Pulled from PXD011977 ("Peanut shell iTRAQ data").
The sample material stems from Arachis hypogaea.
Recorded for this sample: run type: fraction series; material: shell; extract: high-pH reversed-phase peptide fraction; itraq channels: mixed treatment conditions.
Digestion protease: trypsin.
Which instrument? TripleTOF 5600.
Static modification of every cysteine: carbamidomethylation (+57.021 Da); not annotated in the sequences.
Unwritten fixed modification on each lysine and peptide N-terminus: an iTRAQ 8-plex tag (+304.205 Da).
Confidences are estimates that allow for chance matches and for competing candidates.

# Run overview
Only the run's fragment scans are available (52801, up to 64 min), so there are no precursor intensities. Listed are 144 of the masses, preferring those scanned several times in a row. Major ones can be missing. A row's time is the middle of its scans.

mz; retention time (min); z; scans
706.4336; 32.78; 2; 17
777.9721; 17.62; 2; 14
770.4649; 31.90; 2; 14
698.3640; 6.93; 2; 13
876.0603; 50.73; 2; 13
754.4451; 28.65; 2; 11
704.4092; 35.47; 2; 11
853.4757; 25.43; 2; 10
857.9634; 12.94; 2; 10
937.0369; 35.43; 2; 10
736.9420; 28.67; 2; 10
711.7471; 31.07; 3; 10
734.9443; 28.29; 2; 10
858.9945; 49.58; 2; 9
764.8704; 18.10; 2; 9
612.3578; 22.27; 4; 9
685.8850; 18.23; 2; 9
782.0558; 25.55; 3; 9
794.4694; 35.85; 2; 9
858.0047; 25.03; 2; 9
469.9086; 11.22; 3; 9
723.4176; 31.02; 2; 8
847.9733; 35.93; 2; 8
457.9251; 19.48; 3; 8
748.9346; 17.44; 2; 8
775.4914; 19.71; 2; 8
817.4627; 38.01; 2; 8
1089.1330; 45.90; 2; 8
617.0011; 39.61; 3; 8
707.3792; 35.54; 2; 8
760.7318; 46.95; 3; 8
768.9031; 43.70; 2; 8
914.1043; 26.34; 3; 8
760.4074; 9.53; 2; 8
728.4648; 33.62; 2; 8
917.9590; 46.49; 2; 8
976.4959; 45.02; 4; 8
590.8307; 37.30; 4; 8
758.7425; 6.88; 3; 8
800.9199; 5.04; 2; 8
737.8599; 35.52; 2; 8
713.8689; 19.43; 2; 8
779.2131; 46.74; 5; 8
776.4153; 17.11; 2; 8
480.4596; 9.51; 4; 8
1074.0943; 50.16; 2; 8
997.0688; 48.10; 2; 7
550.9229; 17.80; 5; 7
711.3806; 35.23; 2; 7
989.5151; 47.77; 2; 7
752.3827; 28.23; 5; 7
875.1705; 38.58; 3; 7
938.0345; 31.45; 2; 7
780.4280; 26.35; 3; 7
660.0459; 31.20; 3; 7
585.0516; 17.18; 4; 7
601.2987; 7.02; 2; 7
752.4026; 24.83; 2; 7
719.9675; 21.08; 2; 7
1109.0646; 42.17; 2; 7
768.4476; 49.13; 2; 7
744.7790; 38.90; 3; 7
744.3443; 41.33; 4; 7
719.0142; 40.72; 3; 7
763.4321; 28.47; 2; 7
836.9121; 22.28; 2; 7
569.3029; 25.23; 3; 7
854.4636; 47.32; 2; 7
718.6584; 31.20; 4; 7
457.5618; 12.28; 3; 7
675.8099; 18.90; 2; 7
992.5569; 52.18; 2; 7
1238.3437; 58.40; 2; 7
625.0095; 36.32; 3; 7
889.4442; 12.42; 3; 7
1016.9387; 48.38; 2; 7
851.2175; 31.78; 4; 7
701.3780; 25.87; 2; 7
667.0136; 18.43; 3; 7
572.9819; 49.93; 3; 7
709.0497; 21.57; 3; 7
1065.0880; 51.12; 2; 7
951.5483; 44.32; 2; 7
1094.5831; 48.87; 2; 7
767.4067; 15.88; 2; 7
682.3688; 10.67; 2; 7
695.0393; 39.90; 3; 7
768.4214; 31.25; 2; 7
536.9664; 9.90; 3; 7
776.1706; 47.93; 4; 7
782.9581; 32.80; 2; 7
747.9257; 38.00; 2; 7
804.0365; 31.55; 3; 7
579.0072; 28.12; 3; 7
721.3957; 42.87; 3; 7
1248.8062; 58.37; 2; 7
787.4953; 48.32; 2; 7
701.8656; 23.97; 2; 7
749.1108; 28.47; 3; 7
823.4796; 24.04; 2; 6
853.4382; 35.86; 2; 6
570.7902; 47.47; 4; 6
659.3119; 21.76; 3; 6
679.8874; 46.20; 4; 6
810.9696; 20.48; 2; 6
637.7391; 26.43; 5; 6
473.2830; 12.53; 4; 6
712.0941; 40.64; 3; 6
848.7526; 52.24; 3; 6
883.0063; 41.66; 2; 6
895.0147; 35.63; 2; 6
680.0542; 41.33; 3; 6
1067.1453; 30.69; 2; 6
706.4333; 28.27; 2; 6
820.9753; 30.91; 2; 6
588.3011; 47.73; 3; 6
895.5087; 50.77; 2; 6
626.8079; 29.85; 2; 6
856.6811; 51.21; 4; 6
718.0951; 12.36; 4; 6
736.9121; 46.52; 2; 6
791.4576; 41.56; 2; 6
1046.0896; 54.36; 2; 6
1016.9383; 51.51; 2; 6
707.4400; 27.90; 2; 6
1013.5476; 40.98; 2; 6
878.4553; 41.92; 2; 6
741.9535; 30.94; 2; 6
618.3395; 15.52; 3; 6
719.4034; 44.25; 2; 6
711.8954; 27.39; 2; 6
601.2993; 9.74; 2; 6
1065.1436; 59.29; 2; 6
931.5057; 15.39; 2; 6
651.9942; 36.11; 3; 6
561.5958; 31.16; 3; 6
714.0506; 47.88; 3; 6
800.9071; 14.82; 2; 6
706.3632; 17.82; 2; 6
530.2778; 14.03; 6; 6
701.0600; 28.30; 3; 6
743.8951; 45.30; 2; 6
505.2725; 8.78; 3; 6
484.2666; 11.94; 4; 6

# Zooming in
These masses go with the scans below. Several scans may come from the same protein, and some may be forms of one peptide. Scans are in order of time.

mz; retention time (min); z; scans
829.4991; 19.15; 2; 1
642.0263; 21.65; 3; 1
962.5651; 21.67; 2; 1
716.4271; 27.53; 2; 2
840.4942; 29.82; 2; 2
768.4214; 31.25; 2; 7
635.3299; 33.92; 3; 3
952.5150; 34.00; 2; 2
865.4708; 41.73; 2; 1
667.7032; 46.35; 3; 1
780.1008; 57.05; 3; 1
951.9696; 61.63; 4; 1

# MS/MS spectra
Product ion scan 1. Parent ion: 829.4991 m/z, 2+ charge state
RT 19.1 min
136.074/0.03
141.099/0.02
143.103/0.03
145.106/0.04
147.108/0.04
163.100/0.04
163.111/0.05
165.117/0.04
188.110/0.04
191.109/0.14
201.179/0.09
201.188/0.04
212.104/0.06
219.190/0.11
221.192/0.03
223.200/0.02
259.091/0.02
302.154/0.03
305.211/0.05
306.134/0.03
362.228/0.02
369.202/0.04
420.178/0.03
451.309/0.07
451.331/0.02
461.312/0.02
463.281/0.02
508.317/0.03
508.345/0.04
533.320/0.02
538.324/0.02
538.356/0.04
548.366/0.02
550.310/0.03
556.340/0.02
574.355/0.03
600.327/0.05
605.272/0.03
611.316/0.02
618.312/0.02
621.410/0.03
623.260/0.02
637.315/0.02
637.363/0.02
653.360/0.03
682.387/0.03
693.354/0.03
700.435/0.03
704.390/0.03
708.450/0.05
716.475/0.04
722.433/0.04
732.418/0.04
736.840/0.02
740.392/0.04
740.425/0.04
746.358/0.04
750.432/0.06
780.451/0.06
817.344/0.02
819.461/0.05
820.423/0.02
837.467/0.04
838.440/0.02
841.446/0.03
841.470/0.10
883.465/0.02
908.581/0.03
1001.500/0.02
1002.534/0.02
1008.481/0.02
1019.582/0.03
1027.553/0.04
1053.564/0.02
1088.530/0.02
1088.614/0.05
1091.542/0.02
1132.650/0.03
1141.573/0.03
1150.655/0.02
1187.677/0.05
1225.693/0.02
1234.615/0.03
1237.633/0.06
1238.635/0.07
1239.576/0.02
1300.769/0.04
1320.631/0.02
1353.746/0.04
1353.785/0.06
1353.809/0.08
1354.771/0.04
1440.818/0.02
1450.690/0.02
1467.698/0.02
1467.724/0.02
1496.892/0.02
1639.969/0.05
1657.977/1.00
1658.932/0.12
Suggested sequence: GTSSLSLSLGK [0.90]
Protein: Protein EXORDIUM (Ahy_A07g033495, A0A445C9I2)
Ions assigned:
305.211 cleaved tag
362.228 b1
463.281 b2
508.345 y2
550.310 b3
708.450 y4
722.433 a5
732.418 b5-H2O
750.432 b5
819.461 b6-H2O
837.467 b6
908.581 y6
1019.582 b8-H2O
1132.650 b9-H2O
1150.655 b9

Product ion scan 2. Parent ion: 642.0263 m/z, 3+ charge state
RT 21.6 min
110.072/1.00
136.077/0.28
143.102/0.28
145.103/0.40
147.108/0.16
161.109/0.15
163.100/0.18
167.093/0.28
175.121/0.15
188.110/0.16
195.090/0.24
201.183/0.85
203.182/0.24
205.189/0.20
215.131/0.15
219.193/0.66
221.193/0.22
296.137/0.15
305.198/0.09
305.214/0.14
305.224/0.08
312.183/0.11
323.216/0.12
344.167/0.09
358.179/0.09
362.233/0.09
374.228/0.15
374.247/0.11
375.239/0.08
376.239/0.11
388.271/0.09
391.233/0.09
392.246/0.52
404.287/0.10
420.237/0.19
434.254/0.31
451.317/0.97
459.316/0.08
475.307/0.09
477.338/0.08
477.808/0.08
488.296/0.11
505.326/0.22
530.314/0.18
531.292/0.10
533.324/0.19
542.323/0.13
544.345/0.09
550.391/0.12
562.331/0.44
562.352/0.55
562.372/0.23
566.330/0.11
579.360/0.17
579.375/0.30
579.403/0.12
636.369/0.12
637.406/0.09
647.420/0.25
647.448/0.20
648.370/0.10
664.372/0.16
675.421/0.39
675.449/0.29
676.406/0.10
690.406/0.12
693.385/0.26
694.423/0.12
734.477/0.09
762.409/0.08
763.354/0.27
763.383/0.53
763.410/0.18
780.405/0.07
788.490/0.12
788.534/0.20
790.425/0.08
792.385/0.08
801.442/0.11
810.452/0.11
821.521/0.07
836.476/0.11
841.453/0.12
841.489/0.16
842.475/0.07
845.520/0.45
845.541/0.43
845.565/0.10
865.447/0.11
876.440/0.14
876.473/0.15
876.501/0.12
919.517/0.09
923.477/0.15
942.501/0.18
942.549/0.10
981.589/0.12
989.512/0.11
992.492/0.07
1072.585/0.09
Suggested sequence: SIGLIGHTFDQK [0.99]
Protein: ATP citrate synthase (Ahy_B01g055527, A0A445AWL1)
Ions assigned:
110.072 imm. H
296.137 internal-GHT
305.214 cleaved tag
392.246 b1
451.317 y1
477.338 a2
505.326 b2
531.292 y6-H2O^2
533.324 b8-H2O^2
542.323 b8^2
544.345 b3-H2O
562.352 b3
579.375 y2
636.369 parent-NH3^3
664.372 b10-H2O^2
676.406 y3-H2O
788.534 b5
841.489 y4
845.541 b6

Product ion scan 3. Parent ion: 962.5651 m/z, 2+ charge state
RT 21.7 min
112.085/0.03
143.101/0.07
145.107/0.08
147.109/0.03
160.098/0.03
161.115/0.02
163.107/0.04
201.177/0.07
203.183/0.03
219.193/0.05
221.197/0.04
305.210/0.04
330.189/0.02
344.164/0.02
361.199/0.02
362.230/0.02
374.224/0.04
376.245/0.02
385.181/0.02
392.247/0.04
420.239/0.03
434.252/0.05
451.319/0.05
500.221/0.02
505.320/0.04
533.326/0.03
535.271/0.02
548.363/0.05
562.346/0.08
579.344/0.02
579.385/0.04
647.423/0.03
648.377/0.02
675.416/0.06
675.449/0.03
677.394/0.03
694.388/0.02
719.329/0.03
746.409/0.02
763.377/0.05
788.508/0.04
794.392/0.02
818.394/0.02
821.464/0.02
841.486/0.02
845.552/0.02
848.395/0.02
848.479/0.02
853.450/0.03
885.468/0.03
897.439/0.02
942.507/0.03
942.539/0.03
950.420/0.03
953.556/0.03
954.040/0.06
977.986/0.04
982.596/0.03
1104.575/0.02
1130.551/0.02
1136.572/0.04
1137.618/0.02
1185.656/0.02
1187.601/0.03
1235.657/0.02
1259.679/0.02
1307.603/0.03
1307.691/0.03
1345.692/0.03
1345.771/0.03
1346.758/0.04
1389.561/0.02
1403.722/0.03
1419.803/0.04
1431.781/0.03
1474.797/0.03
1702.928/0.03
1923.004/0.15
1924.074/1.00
Same neutral mass as scan 2, in a different charge state and at about the same time. The peaks in common include scan 2's b1, b2, b3, b6, y1, y2 and y4.
Suggested sequence: SIGLIGHTFDQK [0.99]
Protein: ATP citrate synthase (Ahy_B01g055527, A0A445AWL1)
Ions assigned:
392.247 b1
451.319 y1
505.320 b2
533.326 b8-H2O^2
562.346 b3
579.385 y2
788.508 b5
841.486 y4
845.552 b6
942.507 y5
953.556 parent-H2O^2
954.040 parent-NH3^2
982.596 b7
1419.803 y10

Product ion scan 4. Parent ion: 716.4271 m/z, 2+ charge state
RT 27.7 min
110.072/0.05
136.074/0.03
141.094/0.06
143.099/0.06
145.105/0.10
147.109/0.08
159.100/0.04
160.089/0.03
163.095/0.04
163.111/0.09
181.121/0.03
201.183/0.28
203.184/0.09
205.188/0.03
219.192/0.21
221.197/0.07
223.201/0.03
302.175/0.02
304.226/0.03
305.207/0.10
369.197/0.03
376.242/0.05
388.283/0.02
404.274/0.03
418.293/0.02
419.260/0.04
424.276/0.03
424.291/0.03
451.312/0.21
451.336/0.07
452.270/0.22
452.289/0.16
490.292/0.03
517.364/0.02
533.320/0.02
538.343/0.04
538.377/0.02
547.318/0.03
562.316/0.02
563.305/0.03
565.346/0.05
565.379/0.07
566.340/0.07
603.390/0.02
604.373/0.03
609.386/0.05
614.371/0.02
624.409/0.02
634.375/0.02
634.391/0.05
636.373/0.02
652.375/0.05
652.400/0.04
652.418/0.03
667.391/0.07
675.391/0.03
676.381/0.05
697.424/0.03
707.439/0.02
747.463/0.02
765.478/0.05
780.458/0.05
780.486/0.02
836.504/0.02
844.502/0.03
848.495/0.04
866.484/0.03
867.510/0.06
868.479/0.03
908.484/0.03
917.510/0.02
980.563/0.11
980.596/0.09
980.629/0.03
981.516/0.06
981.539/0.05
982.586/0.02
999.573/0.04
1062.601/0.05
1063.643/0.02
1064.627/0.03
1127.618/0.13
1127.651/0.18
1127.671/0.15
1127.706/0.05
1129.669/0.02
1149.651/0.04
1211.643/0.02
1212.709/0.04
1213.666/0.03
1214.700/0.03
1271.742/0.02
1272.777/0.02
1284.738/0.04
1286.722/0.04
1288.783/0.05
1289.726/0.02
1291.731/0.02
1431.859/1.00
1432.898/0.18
Suggested sequence: FLSLTDK [0.99]
Protein: Endoplasmin homolog (Ahy_A07g034704, A0A445CCH7)
Ions assigned:
424.291 a1
451.312 y1
452.289 b1
566.340 y2
624.409 a3
634.391 b3-H2O
652.400 b3
667.391 y3
707.439 parent-H2O^2
747.463 b4-H2O
765.478 b4
780.486 y4
867.510 y5
980.596 y6
981.539 b6
1431.859 parent

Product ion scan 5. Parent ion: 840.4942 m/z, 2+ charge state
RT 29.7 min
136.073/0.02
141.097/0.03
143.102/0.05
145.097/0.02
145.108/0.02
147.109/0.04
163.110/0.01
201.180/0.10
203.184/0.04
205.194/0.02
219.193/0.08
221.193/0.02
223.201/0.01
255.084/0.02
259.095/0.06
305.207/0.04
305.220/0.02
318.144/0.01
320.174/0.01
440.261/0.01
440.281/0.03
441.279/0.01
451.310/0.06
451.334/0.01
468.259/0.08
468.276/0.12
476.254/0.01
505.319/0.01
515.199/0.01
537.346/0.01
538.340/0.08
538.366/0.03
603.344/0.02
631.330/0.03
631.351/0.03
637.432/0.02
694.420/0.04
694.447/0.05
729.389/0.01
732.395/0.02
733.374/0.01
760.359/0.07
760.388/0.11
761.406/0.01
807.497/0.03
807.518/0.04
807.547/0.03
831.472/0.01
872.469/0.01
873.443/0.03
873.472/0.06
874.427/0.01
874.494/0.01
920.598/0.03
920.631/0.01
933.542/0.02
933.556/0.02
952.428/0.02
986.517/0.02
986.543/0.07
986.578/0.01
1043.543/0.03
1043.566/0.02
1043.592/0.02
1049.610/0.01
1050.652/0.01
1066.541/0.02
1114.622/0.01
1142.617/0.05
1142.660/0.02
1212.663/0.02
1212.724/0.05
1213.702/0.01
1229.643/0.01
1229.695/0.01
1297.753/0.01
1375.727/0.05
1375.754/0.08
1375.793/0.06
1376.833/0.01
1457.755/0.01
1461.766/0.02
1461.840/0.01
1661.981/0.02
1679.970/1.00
Suggested sequence: YYEILGVSK [0.99]
Protein: DnaJ protein (Ahy_A08g039572, A0A444Y7B3)
Ions assigned:
136.073 imm. Y
440.281 a1
451.310 y1
468.276 b1
538.340 y2
603.344 a2
631.330 b2
694.447 y4
732.395 a3
760.388 b3
807.518 y5
873.472 b4
920.598 y6
986.543 b5
1043.566 b6
1142.660 b7
1212.724 y8
1229.695 b8
1679.970 parent

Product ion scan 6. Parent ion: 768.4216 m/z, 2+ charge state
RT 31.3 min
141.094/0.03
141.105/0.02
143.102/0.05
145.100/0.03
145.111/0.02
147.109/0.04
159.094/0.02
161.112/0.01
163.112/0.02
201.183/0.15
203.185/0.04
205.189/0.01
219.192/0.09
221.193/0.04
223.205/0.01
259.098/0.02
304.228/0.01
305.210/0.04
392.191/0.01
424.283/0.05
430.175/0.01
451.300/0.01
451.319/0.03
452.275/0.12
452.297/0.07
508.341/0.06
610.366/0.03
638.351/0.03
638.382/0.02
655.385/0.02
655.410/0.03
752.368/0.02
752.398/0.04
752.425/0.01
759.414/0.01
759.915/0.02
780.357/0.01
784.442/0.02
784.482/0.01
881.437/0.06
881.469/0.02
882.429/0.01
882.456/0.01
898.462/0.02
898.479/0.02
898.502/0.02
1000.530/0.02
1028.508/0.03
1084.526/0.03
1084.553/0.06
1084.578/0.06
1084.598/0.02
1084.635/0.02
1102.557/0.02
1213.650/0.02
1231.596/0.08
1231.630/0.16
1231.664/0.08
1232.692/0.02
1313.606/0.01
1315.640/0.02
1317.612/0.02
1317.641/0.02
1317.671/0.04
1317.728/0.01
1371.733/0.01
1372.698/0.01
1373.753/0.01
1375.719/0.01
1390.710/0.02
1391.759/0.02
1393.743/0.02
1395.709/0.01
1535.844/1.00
Suggested sequence: FWNEFGK [0.99]
Protein: Endoplasmin homolog (Ahy_A07g034704, A0A445CCH7)
Ions assigned:
159.094 imm. W
305.210 cleaved tag
424.283 a1
451.319 y1
452.275 b1
508.341 y2
610.366 a2
638.351 b2
638.382 y3-NH3
655.410 y3
752.398 b3
759.414 parent-H2O^2
759.915 parent-NH3^2
784.442 y4
881.437 b4
881.469 y5-NH3
898.502 y5
1028.508 b5
1084.578 y6
1535.844 parent

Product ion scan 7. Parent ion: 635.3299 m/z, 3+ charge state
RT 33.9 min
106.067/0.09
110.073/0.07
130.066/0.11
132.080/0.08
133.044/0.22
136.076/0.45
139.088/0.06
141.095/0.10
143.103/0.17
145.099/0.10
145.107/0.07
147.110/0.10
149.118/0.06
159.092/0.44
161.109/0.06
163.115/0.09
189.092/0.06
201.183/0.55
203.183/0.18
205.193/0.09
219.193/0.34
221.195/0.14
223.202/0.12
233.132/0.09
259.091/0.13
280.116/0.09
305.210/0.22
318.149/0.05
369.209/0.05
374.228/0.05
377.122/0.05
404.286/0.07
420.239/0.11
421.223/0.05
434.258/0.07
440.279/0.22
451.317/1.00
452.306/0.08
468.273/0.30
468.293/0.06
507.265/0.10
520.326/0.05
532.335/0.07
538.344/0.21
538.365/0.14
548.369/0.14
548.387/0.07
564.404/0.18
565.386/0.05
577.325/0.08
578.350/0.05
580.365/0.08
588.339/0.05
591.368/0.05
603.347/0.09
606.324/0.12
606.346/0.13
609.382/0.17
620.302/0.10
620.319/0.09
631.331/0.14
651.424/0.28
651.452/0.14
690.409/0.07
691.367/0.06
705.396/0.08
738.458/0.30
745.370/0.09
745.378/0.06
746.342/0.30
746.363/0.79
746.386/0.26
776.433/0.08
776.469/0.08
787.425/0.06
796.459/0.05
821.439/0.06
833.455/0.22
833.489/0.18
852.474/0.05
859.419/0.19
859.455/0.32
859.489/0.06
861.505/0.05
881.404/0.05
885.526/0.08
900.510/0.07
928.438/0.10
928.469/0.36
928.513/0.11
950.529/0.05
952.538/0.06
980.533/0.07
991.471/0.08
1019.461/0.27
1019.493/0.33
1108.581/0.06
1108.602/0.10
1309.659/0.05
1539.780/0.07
Suggested sequence: YYDLCFSSLK [0.99]
Protein: Pectinesterase inhibitor domain-containing protein (Ahy_B03g063663, A0A444ZXQ1)
Ions assigned:
133.044 imm. C(cam)
136.076 imm. Y
305.210 cleaved tag
434.258 y5-H2O^2
440.279 a1
451.317 y1
468.273 b1
564.404 y2
603.347 a2
631.331 b2
651.424 y3
738.458 y4
746.363 b3
859.455 b4
885.526 y5
1019.493 b5

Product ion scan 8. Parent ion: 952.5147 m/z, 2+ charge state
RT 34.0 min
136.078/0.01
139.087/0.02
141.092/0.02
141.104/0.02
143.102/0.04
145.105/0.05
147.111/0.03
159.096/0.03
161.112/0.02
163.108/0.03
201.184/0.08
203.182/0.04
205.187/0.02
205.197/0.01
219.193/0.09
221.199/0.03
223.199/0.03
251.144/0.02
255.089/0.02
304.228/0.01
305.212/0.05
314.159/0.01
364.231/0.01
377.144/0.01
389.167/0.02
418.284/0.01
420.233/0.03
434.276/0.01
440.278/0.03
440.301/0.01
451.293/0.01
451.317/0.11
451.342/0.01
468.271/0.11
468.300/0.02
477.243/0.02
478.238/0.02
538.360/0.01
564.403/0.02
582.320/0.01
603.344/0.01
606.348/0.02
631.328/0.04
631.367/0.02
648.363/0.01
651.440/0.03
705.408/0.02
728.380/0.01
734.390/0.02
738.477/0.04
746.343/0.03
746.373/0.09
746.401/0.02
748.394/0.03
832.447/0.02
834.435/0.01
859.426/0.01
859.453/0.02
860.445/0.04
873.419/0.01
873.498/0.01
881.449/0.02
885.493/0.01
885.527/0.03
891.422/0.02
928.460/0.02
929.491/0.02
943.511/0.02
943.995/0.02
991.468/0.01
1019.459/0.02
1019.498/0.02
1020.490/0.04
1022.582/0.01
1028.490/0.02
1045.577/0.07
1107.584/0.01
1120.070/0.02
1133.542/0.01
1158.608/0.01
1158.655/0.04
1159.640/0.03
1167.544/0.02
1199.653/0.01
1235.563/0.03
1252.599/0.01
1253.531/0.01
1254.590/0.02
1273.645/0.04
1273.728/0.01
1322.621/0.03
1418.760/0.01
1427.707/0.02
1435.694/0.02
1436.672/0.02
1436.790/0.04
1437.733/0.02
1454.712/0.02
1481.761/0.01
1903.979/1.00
The same neutral mass as scan 7, at another charge and at about the same time. Shared peaks include scan 7's b2, b3, b4, b5, y1, y2, y3 and y5.
Suggested sequence: YYDLCFSSLK [0.99]
Protein: Pectinesterase inhibitor domain-containing protein (Ahy_B03g063663, A0A444ZXQ1)
Ions assigned:
136.078 imm. Y
305.212 cleaved tag
440.278 a1
451.317 y1
468.271 b1
564.403 y2
603.344 a2
631.328 b2
651.440 y3
738.477 y4
746.373 b3
859.453 b4
885.527 y5
943.511 parent-H2O^2
943.995 parent-NH3^2
1019.498 b5
1045.577 y6
1158.655 y7
1235.563 b7-H2O
1322.621 b8-H2O
1435.694 b9-H2O

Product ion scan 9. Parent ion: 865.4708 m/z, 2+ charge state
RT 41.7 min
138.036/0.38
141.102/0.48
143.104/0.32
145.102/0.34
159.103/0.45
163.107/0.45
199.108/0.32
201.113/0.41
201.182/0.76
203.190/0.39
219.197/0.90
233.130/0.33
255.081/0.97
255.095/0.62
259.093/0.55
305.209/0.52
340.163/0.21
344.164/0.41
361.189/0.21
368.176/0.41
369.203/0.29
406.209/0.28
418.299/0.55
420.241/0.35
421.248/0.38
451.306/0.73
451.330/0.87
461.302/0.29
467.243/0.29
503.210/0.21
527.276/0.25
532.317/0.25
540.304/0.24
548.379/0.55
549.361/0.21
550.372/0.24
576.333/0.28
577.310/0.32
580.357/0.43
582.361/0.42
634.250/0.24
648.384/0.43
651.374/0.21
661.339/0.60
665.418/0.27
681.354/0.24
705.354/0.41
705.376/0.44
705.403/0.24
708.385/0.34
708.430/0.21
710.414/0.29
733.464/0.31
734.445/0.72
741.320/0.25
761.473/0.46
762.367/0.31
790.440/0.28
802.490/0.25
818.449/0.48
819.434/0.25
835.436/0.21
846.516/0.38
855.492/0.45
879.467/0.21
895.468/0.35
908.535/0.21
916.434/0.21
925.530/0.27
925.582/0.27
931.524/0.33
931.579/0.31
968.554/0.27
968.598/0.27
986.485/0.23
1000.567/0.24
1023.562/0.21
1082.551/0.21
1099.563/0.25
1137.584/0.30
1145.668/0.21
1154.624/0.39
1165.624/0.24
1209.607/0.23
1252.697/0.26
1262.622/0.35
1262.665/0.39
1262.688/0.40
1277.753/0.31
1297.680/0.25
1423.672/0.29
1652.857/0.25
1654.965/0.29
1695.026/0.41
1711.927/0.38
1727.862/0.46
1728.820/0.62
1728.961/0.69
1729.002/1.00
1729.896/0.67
Suggested sequence: no reliable match

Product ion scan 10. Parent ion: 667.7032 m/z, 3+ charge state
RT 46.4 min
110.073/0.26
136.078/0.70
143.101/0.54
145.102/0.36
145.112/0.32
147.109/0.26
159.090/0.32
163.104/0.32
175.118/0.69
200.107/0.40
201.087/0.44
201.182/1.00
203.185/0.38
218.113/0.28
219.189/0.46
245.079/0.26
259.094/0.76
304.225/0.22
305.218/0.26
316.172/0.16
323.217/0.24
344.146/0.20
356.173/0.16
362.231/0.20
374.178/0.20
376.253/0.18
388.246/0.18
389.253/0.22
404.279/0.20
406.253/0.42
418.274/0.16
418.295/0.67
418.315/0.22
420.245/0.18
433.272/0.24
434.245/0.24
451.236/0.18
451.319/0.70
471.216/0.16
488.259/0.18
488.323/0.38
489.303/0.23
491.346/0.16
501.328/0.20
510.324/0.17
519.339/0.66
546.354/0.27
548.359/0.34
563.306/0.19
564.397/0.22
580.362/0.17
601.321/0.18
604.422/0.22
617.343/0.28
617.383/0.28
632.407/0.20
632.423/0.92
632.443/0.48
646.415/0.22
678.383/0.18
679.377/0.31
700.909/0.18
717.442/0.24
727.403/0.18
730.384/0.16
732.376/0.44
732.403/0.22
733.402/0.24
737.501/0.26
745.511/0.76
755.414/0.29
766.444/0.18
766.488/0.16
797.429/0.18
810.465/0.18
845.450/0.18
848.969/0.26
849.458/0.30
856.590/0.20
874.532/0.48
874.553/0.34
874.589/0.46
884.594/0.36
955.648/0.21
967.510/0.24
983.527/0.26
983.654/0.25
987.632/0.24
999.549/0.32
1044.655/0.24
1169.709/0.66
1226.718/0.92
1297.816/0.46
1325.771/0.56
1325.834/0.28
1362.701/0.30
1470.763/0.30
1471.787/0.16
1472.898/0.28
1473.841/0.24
Suggested sequence: IIDAVADRLEIPSER [0.65]
Protein: beta-ketoacyl-[acyl-carrier-protein] synthase III (Ahy_A09g046709, A0A445BQK3), if the peptide is right
Ions assigned:
175.118 y1
418.295 b1
471.216 y4-NH3
601.321 y5
646.415 b3
700.909 b10^2
717.442 b4
730.384 y6
999.549 y8
1470.763 y13

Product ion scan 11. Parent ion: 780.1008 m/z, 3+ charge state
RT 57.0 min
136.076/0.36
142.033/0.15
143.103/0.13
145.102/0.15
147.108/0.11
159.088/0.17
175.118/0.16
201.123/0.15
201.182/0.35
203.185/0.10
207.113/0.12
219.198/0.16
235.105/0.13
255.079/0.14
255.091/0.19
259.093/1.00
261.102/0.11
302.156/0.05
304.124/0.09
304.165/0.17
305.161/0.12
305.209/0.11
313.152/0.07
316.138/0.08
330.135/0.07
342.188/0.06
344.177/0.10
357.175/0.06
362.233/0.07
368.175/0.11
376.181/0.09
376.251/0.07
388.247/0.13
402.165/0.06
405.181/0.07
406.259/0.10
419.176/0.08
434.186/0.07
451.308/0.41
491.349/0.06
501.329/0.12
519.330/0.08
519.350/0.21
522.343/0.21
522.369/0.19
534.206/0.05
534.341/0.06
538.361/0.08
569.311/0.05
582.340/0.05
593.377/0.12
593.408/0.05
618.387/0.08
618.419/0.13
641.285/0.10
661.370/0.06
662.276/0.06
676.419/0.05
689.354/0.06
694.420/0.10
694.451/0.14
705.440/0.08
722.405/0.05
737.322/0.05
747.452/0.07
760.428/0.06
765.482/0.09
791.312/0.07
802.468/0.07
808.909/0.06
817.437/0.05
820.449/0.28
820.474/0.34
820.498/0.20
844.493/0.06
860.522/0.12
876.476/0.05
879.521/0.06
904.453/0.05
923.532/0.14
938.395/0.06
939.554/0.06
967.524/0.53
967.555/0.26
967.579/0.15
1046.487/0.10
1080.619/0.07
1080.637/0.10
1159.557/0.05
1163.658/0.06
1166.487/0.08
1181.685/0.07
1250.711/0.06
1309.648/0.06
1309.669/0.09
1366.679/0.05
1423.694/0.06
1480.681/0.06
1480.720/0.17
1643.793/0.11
Suggested sequence: TIVSDFITSFSAATAAK [0.99]
Protein: Protein EXORDIUM (Ahy_A07g033495, A0A445C9I2)
Ions assigned:
406.259 b1
491.349 a2
501.329 b2-H2O
519.350 b2
618.419 b3
676.419 y4-H2O
694.451 y4
705.440 b4
747.452 y5-H2O
765.482 y5
802.468 b5-H2O
817.437 y13^2
820.474 b5
923.532 y7
939.554 a6
967.555 b6
1080.619 b7
1163.658 b8-H2O
1181.685 b8
1250.711 b9-H2O

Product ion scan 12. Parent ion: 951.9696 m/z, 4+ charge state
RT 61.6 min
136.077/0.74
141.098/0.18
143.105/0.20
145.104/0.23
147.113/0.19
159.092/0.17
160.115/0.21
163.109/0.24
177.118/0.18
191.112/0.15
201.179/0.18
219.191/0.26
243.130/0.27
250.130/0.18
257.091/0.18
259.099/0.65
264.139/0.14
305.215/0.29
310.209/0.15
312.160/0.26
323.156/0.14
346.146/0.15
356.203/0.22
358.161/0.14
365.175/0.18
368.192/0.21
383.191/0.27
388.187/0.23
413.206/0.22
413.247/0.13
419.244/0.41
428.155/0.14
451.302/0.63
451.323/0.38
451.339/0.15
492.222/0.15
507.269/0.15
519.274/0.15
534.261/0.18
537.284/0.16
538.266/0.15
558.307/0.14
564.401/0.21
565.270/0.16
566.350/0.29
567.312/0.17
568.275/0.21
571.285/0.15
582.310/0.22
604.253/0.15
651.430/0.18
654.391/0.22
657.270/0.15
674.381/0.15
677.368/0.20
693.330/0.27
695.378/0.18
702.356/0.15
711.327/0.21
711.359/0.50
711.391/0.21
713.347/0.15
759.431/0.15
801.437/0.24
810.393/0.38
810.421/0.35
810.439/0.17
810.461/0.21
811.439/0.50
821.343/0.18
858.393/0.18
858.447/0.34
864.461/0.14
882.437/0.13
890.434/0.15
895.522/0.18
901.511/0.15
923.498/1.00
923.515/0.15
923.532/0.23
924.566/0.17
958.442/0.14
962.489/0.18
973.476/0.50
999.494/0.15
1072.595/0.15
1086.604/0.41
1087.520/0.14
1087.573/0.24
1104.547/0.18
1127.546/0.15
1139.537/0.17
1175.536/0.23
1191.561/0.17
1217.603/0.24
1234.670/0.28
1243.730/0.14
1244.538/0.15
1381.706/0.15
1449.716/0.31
Suggested sequence: NYEVIYFTDPVDEYLMQYLMDYEDK [0.99]
Protein: Endoplasmin homolog (Ahy_A07g034704, A0A445CCH7)
Ions assigned:
136.077 imm. Y
451.323 y1
566.350 y2
582.310 b2
677.368 y3-H2O
695.378 y3
711.359 b3
810.421 b4
858.447 y4
895.522 a5
923.515 b5
958.442 y12^2
973.476 y5
1217.603 y7
1449.716 b9

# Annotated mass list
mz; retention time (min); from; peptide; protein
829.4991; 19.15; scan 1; GTSSLSLSLGK; Protein EXORDIUM (A0A445C9I2)
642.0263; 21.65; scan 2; SIGLIGHTFDQK; ATP citrate synthase (A0A445AWL1)
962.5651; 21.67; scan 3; SIGLIGHTFDQK; ATP citrate synthase (A0A445AWL1)
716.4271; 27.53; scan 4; FLSLTDK; Endoplasmin homolog (A0A445CCH7)
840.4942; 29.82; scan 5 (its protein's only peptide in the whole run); YYEILGVSK; DnaJ protein (A0A444Y7B3) (rests on one peptide)
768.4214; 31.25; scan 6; FWNEFGK; Endoplasmin homolog (A0A445CCH7)
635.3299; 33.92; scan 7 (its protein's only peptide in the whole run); YYDLCFSSLK; Pectinesterase inhibitor domain-containing protein (A0A444ZXQ1) (rests on one peptide)
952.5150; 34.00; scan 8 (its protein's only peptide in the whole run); YYDLCFSSLK; Pectinesterase inhibitor domain-containing protein (A0A444ZXQ1) (rests on one peptide)
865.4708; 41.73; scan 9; unknown; -
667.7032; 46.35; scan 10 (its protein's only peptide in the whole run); IIDAVADRLEIPSER (uncertain); beta-ketoacyl-[acyl-carrier-protein] synthase III (A0A445BQK3), if the peptide is right (rests on one peptide)
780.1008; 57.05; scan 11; TIVSDFITSFSAATAAK; Protein EXORDIUM (A0A445C9I2)
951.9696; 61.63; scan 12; NYEVIYFTDPVDEYLMQYLMDYEDK; Endoplasmin homolog (A0A445CCH7)

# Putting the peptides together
- Scans 1 and 11: 2 peptides of Protein EXORDIUM (Ahy_A07g033495, A0A445C9I2). These scans cover residues 107-117 and 555-571 of its 794 residues.
- Scans 4, 6 and 12: 3 peptides of Endoplasmin homolog (Ahy_A07g034704, A0A445CCH7). These scans cover residues 121-127, 512-518 and 590-614 of its 805 residues.